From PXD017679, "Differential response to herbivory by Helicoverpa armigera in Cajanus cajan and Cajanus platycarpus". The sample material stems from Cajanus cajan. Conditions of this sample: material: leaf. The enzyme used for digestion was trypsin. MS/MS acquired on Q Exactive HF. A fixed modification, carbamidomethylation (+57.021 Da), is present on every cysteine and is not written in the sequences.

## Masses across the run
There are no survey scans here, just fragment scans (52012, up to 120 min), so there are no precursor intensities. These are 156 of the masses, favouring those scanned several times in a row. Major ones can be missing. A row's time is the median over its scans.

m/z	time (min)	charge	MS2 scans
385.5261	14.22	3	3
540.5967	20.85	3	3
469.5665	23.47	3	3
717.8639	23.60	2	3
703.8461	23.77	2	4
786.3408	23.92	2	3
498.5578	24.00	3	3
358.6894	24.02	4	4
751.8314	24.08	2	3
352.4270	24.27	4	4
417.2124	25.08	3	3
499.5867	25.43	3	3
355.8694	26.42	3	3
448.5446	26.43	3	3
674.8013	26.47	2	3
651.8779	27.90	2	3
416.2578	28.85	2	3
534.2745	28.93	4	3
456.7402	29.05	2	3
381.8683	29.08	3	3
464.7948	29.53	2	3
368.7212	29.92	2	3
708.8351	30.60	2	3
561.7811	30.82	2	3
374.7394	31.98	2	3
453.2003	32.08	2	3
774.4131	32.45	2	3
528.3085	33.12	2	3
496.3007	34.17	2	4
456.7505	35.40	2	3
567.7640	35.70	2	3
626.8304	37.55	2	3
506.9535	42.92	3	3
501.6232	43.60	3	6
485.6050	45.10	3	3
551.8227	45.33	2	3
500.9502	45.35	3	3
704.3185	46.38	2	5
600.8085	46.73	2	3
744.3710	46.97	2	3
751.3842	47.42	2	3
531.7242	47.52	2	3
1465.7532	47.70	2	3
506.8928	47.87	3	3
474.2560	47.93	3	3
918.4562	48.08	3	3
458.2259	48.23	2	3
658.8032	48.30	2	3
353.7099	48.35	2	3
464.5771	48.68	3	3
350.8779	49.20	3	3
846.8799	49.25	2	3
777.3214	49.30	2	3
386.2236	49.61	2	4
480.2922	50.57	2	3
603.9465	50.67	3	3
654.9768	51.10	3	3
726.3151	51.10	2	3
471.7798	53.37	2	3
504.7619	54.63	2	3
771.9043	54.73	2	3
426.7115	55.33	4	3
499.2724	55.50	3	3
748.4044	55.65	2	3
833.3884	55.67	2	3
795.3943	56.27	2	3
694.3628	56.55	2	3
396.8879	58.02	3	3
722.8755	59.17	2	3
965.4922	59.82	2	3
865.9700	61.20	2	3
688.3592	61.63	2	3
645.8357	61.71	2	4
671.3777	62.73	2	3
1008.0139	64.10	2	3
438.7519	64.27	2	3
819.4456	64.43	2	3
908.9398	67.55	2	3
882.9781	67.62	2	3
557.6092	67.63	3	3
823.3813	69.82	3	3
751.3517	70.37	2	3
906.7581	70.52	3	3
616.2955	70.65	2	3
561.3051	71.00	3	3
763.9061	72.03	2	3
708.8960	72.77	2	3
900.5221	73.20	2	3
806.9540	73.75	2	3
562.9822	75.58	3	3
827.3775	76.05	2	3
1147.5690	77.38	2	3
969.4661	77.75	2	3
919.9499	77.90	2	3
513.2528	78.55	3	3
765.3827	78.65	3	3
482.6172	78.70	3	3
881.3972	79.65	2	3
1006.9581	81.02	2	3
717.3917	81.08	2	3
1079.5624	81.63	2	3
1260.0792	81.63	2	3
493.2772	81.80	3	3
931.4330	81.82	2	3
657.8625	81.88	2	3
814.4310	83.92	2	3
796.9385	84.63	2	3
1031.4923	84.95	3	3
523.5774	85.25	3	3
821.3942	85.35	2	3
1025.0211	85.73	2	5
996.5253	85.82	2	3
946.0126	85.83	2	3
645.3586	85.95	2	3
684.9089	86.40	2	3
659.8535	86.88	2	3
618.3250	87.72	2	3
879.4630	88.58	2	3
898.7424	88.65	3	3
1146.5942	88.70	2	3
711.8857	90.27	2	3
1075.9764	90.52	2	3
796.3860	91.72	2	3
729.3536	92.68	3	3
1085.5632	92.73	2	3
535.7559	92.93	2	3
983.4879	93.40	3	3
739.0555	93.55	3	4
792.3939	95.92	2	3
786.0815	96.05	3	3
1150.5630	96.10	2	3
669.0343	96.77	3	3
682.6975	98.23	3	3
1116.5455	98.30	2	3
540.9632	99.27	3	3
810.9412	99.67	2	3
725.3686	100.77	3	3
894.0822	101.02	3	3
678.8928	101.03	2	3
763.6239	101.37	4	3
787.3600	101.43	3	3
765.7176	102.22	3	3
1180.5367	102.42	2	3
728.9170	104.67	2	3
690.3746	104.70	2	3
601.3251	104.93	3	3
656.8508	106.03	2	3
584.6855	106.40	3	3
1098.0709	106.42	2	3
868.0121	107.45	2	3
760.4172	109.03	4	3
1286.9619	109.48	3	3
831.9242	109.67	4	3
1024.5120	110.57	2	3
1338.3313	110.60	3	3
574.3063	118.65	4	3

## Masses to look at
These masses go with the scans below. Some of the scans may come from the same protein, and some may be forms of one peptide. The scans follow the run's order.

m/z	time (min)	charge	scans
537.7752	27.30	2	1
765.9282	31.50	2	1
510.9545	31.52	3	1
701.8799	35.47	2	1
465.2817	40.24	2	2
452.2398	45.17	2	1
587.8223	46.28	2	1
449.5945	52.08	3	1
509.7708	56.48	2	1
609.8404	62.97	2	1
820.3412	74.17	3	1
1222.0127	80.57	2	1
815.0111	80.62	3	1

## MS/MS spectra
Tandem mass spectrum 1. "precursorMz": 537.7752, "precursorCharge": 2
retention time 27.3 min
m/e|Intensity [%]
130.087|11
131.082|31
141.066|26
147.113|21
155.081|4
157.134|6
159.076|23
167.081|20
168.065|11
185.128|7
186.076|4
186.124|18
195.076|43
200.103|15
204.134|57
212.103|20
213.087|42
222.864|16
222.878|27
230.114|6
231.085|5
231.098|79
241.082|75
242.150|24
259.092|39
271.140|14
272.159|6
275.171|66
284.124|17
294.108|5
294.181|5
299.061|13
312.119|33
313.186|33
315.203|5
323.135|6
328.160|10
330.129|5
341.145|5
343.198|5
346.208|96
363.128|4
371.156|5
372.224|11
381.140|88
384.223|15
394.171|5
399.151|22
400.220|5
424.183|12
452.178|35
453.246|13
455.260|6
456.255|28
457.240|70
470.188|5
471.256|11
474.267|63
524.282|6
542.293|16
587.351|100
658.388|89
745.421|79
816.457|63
Matched peaks: [(587.351, "y6"), (346.208, "y4"), (658.388, "y7"), (231.098, "a2"), (745.421, "y8"), (241.082, "b2-H2O"), (457.240, "y5-NH3"), (275.171, "y3"), (816.457, "y9"), (474.267, "y5"), (204.134, "y2"), (259.092, "b2"), (313.186, "AIQ internal"), (312.119, "b3-H2O"), (131.082, "AS-CO internal"), (141.066, "AS-H2O internal"), (242.150, "IQ internal"), (159.076, "AS internal"), (399.151, "b4-H2O"), (147.113, "y1"), (212.103, "ASA-H2O internal"), (186.124, "y2-H2O"), (200.103, "QA internal"), (384.223, "AIQA internal"), (271.140, "QAA internal"), (130.087, "y1-NH3"), (328.160, "QAAG internal"), (185.128, "AI internal"), (230.114, "ASA internal"), (157.134, "AI-CO internal"), (272.159, "SAI internal"), (343.198, "ASAI internal"), (470.188, "b5-H2O"), (330.129, "b3"), (400.220, "y9-NH3 2+"), (294.181, "y6 2+")]
Proposed peptide: EEASAIQAAGK, 99%

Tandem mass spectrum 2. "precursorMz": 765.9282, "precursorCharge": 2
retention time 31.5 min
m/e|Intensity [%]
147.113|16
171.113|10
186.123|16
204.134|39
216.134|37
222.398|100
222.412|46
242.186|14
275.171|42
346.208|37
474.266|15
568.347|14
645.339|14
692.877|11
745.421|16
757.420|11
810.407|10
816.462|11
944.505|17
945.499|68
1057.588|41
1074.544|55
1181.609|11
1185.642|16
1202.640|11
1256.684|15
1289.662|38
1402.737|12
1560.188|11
Compared with scan 1, the neutral mass is about 456.31 Da heavier. Shared peaks include that scan's y1, y2, y3, y4, y5, y8 and y9.
Matched peaks: [(945.499, "y10"), (1074.544, "y11"), (275.171, "y3"), (1057.588, "b10"), (204.134, "y2"), (1289.662, "y13"), (216.134, "SK internal"), (346.208, "y4"), (944.505, "b9"), (186.123, "y2-H2O"), (147.113, "y1"), (1185.642, "b11"), (745.421, "y8"), (1256.684, "b12"), (474.266, "y5"), (645.339, "y13 2+"), (242.186, "b2"), (568.347, "b5-H2O"), (816.462, "y9"), (1202.640, "y12"), (757.420, "precursor-NH3 2+"), (692.877, "b14 2+")]
Proposed peptide: KLSKEEASAIQAAGK, 99%

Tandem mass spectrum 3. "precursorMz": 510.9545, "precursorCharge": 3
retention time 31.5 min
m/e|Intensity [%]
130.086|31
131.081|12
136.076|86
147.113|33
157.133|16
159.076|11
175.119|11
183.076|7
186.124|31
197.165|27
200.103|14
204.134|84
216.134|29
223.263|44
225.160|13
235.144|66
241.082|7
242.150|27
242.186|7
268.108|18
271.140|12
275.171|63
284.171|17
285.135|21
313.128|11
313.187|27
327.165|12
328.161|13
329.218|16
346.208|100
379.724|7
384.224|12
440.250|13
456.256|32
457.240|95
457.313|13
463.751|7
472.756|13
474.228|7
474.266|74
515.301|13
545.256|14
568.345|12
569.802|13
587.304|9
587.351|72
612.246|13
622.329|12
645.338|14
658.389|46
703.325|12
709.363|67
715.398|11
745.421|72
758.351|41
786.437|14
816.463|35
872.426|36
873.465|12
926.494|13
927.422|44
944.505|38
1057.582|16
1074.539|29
Same neutral mass as scan 2, at another charge and at about the same time. Shared peaks include scan 2's y2, y3, y4, y5, y8, y9, y11 and y13 2+.
Matched peaks: [(346.208, "y4"), (457.240, "y5-NH3"), (204.134, "y2"), (474.266, "y5"), (745.421, "y8"), (587.351, "y6"), (275.171, "y3"), (658.389, "y7"), (944.505, "b9"), (816.463, "y9"), (147.113, "y1"), (186.124, "y2-H2O"), (130.086, "y1-NH3"), (216.134, "SK internal"), (1074.539, "y11"), (242.150, "IQ internal"), (313.187, "AIQ internal"), (329.218, "b3"), (1057.582, "b10"), (200.103, "QA internal"), (645.338, "y13 2+"), (786.437, "b7"), (472.756, "b9 2+"), (225.160, "b2-NH3"), (926.494, "b9-H2O"), (457.313, "b4"), (328.161, "QAAG internal"), (568.345, "b5-H2O"), (271.140, "QAA internal"), (131.081, "AS-CO internal"), (873.465, "b8"), (384.224, "AIQA internal"), (715.398, "b6"), (159.076, "AS internal"), (242.186, "b2"), (463.751, "b9-H2O 2+")]
Proposed peptide: KLSKEEASAIQAAGK, 99%

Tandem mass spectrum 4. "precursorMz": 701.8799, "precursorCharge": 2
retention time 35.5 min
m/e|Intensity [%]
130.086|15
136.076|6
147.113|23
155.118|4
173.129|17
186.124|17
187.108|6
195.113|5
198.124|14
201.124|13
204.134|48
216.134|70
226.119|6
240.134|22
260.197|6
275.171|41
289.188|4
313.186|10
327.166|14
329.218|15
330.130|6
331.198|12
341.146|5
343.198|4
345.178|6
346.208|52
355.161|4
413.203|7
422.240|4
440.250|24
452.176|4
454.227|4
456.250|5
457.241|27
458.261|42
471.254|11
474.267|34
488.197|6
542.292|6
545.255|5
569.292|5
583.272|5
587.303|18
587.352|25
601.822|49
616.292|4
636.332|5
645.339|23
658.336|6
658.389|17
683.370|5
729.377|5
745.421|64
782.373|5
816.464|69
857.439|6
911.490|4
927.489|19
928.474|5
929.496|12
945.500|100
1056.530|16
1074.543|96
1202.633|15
Against scan 3, this peptide measures about 128.10 Da lighter. Recurring here: scan 3's y4, y5, y6, y7, y8, y9, y11 and y13 2+. Shifted by that mass: scan 3's b3 to 201.124 (b2 here), b4 to 329.218 (b3 here), b6 to 587.303 (b5 here), b7 to 658.336 (b6 here), b10 to 929.496 (b9 here).
Matched peaks: [(945.500, "y10"), (1074.543, "y11"), (216.134, "SK internal"), (816.464, "y9"), (745.421, "y8"), (346.208, "y4"), (601.822, "y12 2+"), (204.134, "y2"), (458.261, "b4"), (275.171, "y3"), (474.267, "y5"), (457.241, "y5-NH3"), (587.352, "y6"), (440.250, "b4-H2O"), (147.113, "y1"), (645.339, "y13 2+"), (927.489, "y10-H2O"), (587.303, "b5"), (186.124, "y2-H2O"), (658.389, "y7"), (173.129, "a2"), (1056.530, "y11-H2O"), (130.086, "y1-NH3"), (1202.633, "y12"), (329.218, "b3"), (198.124, "SK-H2O internal"), (327.166, "SKE-H2O internal"), (201.124, "b2"), (929.496, "b9"), (313.186, "AIQ internal"), (658.336, "b6"), (330.130, "EEA internal"), (345.178, "SKE internal"), (187.108, "y2-NH3"), (456.250, "b9-H2O 2+"), (636.332, "y13-H2O 2+"), (928.474, "y10-NH3"), (569.292, "b5-H2O"), (911.490, "b9-H2O"), (343.198, "ASAI internal")]
Proposed peptide: LSKEEASAIQAAGK, 99%

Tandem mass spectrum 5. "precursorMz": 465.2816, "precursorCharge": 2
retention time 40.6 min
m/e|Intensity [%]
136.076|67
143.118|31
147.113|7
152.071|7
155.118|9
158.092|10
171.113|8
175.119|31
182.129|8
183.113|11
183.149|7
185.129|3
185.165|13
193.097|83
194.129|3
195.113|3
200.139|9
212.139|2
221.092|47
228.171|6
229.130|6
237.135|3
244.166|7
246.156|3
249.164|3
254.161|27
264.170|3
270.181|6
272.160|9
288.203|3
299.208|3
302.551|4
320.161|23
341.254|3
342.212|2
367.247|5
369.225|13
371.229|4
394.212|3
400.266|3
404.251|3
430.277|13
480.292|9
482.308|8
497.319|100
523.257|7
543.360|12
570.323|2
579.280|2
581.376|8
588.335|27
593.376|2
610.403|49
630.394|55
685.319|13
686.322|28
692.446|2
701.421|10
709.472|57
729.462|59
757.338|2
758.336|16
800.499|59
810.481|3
Matched peaks: [(497.319, "y4"), (193.097, "a2"), (136.076, "imm(Y)"), (709.472, "y6"), (610.403, "y5"), (221.092, "b2"), (254.161, "PR internal"), (320.161, "b3"), (480.292, "y4-NH3"), (147.113, "y1"), (244.166, "y2"), (367.247, "LPR internal"), (249.164, "y4 2+"), (400.266, "y3"), (692.446, "y6-NH3"), (593.376, "y5-NH3")]
Proposed peptide: GYVLPRPK, 99%
Another precursor seems to contribute: KAVSLAIAR/2 at m/z 464.80, with y1 175.119, b2 200.139, y2 246.156, b3 299.208, y4 430.277, y5 543.360, y6 630.394, y7 729.462, y8 800.499

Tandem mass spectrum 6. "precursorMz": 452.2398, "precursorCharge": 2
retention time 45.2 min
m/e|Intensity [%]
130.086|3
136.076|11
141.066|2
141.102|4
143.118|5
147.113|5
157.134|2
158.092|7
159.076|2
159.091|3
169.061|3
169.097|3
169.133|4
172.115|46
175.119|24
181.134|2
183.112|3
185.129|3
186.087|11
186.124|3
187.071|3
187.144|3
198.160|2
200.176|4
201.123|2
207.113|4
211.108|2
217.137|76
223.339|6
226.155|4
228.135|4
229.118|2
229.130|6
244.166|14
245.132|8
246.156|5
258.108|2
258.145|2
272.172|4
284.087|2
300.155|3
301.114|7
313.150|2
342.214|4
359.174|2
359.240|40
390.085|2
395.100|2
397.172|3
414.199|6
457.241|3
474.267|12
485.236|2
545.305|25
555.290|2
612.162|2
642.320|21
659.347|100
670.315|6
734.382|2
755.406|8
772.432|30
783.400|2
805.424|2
Matched peaks: [(659.347, "y6"), (217.137, "a2"), (359.240, "y3"), (772.432, "y7"), (545.305, "y5"), (175.119, "y1"), (642.320, "y6-NH3"), (474.267, "y4"), (186.087, "NA internal"), (245.132, "b2"), (755.406, "y7-NH3"), (158.092, "y1-NH3"), (301.114, "NAD internal"), (229.130, "y2-NH3"), (414.199, "LNAD internal"), (246.156, "y2"), (342.214, "y3-NH3"), (228.135, "LN internal"), (457.241, "y4-NH3"), (300.155, "ADL internal"), (187.071, "AD internal"), (185.129, "LA internal"), (159.076, "AD-CO internal"), (157.134, "LA-CO internal"), (359.174, "b3"), (229.118, "DL internal"), (201.123, "DL-CO internal")]
Proposed peptide: MLNADLAR, 99%

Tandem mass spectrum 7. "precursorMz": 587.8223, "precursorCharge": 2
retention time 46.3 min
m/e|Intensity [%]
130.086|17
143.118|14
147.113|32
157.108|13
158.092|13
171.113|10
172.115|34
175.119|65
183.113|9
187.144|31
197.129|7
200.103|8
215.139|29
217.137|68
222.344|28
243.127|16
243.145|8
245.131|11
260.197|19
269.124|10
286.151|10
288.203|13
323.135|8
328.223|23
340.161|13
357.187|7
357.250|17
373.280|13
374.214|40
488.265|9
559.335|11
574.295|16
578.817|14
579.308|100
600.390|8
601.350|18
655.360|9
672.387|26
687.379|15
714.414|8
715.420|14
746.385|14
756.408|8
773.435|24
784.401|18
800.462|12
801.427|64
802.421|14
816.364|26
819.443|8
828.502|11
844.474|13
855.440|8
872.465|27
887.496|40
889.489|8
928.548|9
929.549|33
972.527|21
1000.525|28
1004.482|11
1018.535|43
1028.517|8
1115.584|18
Matched peaks: [(579.308, "precursor-NH3 2+"), (175.119, "y1"), (801.427, "b7"), (1018.535, "y9"), (374.214, "y3"), (887.496, "y8"), (1000.525, "b9"), (872.465, "b8"), (672.387, "b6"), (773.435, "a7"), (972.527, "a9"), (784.401, "b7-NH3"), (601.350, "b5"), (574.295, "y5"), (687.379, "y6"), (578.817, "precursor-H2O 2+"), (157.108, "y1-H2O"), (844.474, "a8"), (158.092, "y1-NH3"), (800.462, "y7"), (286.151, "y2-NH3"), (488.265, "b4"), (655.360, "b6-NH3"), (200.103, "AQ internal"), (855.440, "b8-NH3"), (357.187, "y3-NH3")]
Proposed peptide: RMSLLAEAQR, 99%

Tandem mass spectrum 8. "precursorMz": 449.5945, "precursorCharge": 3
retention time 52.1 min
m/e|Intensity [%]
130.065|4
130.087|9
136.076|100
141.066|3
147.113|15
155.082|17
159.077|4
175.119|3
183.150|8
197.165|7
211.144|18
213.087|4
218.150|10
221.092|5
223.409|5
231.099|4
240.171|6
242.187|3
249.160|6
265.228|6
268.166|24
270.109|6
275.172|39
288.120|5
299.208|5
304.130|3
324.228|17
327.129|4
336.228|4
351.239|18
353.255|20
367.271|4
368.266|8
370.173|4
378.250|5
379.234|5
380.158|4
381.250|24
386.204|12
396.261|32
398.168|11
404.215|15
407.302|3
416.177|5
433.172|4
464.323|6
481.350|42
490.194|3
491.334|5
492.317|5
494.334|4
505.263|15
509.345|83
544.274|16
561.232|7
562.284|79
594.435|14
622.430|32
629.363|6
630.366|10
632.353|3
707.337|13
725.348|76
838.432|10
Matched peaks: [(136.076, "imm(Y)"), (509.345, "b5"), (562.284, "y6"), (725.348, "y7"), (481.350, "a5"), (275.172, "y3"), (622.430, "b6"), (396.261, "b4"), (268.166, "GPL internal"), (381.250, "GPLI internal"), (211.144, "PL internal"), (324.228, "PLI internal"), (155.082, "GP internal"), (544.274, "y6-H2O"), (505.263, "y5"), (147.113, "y1"), (404.215, "y4"), (594.435, "a6"), (707.337, "y7-H2O"), (386.204, "y4-H2O"), (838.432, "y8"), (218.150, "y2"), (130.087, "y1-NH3"), (368.266, "a4"), (183.150, "PL-CO internal"), (270.109, "GTE-H2O internal"), (288.120, "GTE internal"), (492.317, "b5-NH3"), (378.250, "b4-H2O"), (491.334, "b5-H2O"), (379.234, "b4-NH3"), (221.092, "YG internal"), (231.099, "TE internal"), (159.077, "GT internal"), (213.087, "TE-H2O internal"), (141.066, "GT-H2O internal")]
Proposed peptide: KGPLIIYGTEGAK, 99%

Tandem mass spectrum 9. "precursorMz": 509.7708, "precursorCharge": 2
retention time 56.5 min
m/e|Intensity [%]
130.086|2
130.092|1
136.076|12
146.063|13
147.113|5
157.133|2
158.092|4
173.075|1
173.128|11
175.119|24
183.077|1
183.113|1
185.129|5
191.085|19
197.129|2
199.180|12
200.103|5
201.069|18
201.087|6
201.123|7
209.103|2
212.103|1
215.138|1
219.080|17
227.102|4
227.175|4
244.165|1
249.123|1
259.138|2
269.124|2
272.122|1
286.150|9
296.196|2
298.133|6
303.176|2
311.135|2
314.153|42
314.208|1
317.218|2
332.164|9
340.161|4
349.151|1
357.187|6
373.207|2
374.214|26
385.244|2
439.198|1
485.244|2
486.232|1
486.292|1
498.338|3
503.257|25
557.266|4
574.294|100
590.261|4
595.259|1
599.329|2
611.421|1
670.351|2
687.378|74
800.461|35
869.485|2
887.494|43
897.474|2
Against scan 7, this peptide measures about 156.10 Da lighter. The peaks in common include scan 7's y1, y3, y5, y6, y7 and y8. Shifted by that mass: scan 7's b4 to 332.164 (b3 here).
Matched peaks: [(574.294, "y5"), (687.378, "y6"), (887.494, "y8"), (314.153, "b3-H2O"), (800.461, "y7"), (374.214, "y3"), (503.257, "y4"), (175.119, "y1"), (191.085, "a2"), (201.069, "b2-H2O"), (219.080, "b2"), (199.180, "LL-CO internal"), (173.128, "SL-CO internal"), (332.164, "b3"), (286.150, "y2-NH3"), (201.123, "SL internal"), (357.187, "y3-NH3"), (201.087, "AE internal"), (200.103, "AQ internal"), (185.129, "LA internal"), (557.266, "y5-NH3"), (158.092, "y1-NH3"), (227.175, "LL internal"), (303.176, "y2"), (157.133, "LA-CO internal"), (670.351, "y6-NH3"), (296.196, "SLL-H2O internal"), (485.244, "y4-H2O"), (869.485, "y8-H2O"), (385.244, "SLLA internal"), (183.113, "SL-H2O internal"), (314.208, "SLL internal"), (272.122, "AEA internal"), (183.077, "AE-H2O internal"), (486.232, "y4-NH3")]
Proposed peptide: MSLLAEAQR, 99%

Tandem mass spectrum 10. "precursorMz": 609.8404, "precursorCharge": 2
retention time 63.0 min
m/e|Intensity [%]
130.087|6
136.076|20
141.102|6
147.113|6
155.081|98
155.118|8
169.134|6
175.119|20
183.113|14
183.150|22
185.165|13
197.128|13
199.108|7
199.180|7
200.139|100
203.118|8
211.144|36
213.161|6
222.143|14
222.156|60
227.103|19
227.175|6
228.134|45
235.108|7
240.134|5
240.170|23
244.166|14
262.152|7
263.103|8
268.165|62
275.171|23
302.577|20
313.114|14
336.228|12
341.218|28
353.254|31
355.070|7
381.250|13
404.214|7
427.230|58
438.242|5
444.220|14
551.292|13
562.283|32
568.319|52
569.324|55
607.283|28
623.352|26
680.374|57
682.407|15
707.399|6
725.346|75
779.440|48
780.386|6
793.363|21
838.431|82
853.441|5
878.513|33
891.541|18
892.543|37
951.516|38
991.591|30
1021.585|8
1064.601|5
Against scan 8, the neutral mass is about 128.10 Da lighter. Shared peaks include scan 8's y1, y3, y4, y6, y7 and y8. Moved by the same mass: scan 8's b4 to 268.165 (b3 here), b5 to 381.250 (b4 here).
Matched peaks: [(200.139, "y2-H2O"), (155.081, "b2"), (838.431, "y8"), (725.346, "y7"), (268.165, "b3"), (951.516, "y9"), (562.283, "y6"), (353.254, "a4"), (240.170, "a3"), (275.171, "y3"), (136.076, "imm(Y)"), (381.250, "b4"), (404.214, "y4"), (130.087, "y1-NH3"), (147.113, "y1"), (1064.601, "y10")]
Proposed peptide: GPLIIYGTEGAK, 99%

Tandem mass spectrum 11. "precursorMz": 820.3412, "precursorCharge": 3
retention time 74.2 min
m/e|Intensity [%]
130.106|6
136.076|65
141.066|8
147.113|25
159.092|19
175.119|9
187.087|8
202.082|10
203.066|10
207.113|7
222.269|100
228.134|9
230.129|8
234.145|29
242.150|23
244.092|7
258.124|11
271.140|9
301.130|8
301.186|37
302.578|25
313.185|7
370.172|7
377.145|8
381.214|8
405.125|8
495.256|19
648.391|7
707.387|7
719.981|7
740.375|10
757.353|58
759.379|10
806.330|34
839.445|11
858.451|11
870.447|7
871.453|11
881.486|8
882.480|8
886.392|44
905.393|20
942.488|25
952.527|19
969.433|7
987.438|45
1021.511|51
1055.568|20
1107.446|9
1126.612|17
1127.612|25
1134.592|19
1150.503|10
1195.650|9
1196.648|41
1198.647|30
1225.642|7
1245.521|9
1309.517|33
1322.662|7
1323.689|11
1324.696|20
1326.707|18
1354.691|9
Matched peaks: [(136.076, "imm(Y)"), (757.353, "y6"), (987.438, "y8"), (886.392, "y7"), (806.330, "b6"), (1309.517, "b11"), (234.145, "y2"), (147.113, "y1"), (905.393, "b7"), (495.256, "y4"), (159.092, "imm(W)"), (258.124, "b2"), (1150.503, "y9"), (1245.521, "b11-CH4SO"), (1107.446, "b9"), (377.145, "FDN internal"), (230.129, "a2"), (405.125, "SDSD internal"), (381.214, "y3"), (370.172, "y6-H2O 2+"), (969.433, "y8-H2O")]
Proposed peptide: AWYHTM(+15.99)VSDSDYTEFDNFSK, 99%

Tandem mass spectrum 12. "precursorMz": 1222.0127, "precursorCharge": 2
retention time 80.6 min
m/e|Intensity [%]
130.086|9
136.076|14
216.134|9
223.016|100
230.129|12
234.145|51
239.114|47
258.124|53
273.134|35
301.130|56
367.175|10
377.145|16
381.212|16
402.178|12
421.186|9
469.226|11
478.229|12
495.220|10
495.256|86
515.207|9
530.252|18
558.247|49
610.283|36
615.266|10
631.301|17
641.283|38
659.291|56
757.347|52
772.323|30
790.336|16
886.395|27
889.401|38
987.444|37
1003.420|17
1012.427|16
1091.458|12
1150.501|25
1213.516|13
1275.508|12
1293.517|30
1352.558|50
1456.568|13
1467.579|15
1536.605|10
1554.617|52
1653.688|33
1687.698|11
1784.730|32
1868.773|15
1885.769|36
Compared with scan 11, the neutral mass is about 15.99 Da lighter. Recurring here: scan 11's b2, y2, y3, y4, y6, y7, y8 and y9. Moved by the same mass: that scan's b6 to 790.336, b7 to 889.401, b9 to 1091.458, b11 to 1293.517.
Matched peaks: [(495.256, "y4"), (301.130, "YH internal"), (659.291, "b5"), (258.124, "b2"), (757.347, "y6"), (1554.617, "y13"), (234.145, "y2"), (1352.558, "y11"), (558.247, "b4"), (239.114, "HT internal"), (641.283, "b5-H2O"), (889.401, "b7"), (987.444, "y8"), (610.283, "y5"), (1885.769, "y16"), (273.134, "YH-CO internal"), (1653.688, "y14"), (1784.730, "y15"), (772.323, "b6-H2O"), (1293.517, "b11"), (886.395, "y7"), (1150.501, "y9"), (530.252, "a4"), (631.301, "a5"), (1003.420, "y17-NH3 2+"), (790.336, "b6"), (377.145, "FDN internal"), (381.212, "y3"), (1868.773, "y16-NH3"), (1467.579, "y12"), (136.076, "imm(Y)"), (1456.568, "b12"), (402.178, "YHT internal"), (230.129, "a2"), (1275.508, "b11-H2O"), (1091.458, "b9"), (478.229, "y4-NH3"), (1536.605, "y13-H2O"), (130.086, "y1-NH3"), (216.134, "y2-H2O"), (421.186, "b3")]
Proposed peptide: AWYHTMVSDSDYTEFDNFSK, 99%

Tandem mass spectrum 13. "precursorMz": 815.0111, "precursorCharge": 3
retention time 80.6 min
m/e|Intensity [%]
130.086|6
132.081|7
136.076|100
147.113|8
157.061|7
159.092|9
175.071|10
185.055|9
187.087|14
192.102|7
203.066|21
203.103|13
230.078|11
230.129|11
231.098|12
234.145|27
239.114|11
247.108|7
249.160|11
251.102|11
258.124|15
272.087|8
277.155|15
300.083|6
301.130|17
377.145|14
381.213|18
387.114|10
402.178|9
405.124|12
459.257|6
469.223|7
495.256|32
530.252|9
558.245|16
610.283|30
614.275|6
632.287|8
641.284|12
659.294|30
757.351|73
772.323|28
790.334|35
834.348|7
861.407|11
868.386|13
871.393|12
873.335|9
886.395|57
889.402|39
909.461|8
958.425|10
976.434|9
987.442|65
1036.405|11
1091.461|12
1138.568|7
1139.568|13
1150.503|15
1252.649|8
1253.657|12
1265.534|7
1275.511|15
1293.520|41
The same neutral mass as scan 12, at another charge and at about the same time. Shared peaks include scan 12's y2, y3, y4, y5, y6, y7, y8 and y9.
Matched peaks: [(136.076, "imm(Y)"), (757.351, "y6"), (987.442, "y8"), (886.395, "y7"), (1293.520, "b11"), (889.402, "b7"), (790.334, "b6"), (495.256, "y4"), (659.294, "b5"), (610.283, "y5"), (772.323, "b6-H2O"), (234.145, "y2"), (203.066, "SD internal"), (381.213, "y3"), (301.130, "YH internal"), (558.245, "b4"), (1150.503, "y9"), (258.124, "b2"), (1275.511, "b11-H2O"), (377.145, "FDN internal"), (203.103, "TE-CO internal"), (868.386, "y7-H2O"), (641.284, "b5-H2O"), (405.124, "SDSD internal"), (871.393, "b7-H2O"), (1091.461, "b9"), (231.098, "TE internal"), (230.129, "a2"), (239.114, "HT internal"), (861.407, "a7"), (230.078, "DN internal"), (958.425, "b8-H2O"), (175.071, "SD-CO internal"), (159.092, "imm(W)"), (530.252, "a4"), (402.178, "YHT internal"), (976.434, "b8"), (185.055, "SD-H2O internal"), (147.113, "y1"), (469.223, "HTMV internal"), (1265.534, "y10"), (130.086, "y1-NH3")]
Proposed peptide: AWYHTMVSDSDYTEFDNFSK, 99%

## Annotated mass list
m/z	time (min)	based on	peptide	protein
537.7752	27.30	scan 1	EEASAIQAAGK	60S ribosomal protein L4-1 (A0A151SQG5)
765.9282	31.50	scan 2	KLSKEEASAIQAAGK	60S ribosomal protein L4-1 (A0A151SQG5)
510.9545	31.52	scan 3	KLSKEEASAIQAAGK	60S ribosomal protein L4-1 (A0A151SQG5)
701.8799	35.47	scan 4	LSKEEASAIQAAGK	60S ribosomal protein L4-1 (A0A151SQG5)
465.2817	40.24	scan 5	GYVLPRPK	60S ribosomal protein L4-1 (A0A151SQG5)
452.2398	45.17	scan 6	MLNADLAR	60S ribosomal protein L4-1 (A0A151SQG5)
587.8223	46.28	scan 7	RMSLLAEAQR	60S ribosomal protein L4-1 (A0A151SQG5)
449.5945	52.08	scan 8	KGPLIIYGTEGAK	60S ribosomal protein L4-1 (A0A151SQG5)
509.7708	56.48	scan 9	MSLLAEAQR	60S ribosomal protein L4-1 (A0A151SQG5)
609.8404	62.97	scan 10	GPLIIYGTEGAK	60S ribosomal protein L4-1 (A0A151SQG5)
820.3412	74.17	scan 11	AWYHTM(+15.99)VSDSDYTEFDNFSK	60S ribosomal protein L4-1 (A0A151SQG5)
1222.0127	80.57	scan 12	AWYHTMVSDSDYTEFDNFSK	60S ribosomal protein L4-1 (A0A151SQG5)
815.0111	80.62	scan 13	AWYHTMVSDSDYTEFDNFSK	60S ribosomal protein L4-1 (A0A151SQG5)

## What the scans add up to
- Scans 1, 2, 3, 4, 5, 6, 7, 8, 9, 10, 11, 12 and 13: 10 peptides of 60S ribosomal protein L4-1 (KK1_003324, A0A151SQG5). These scans cover residues 148-160, 220-235, 281-290 and 303-337 of its 343 residues.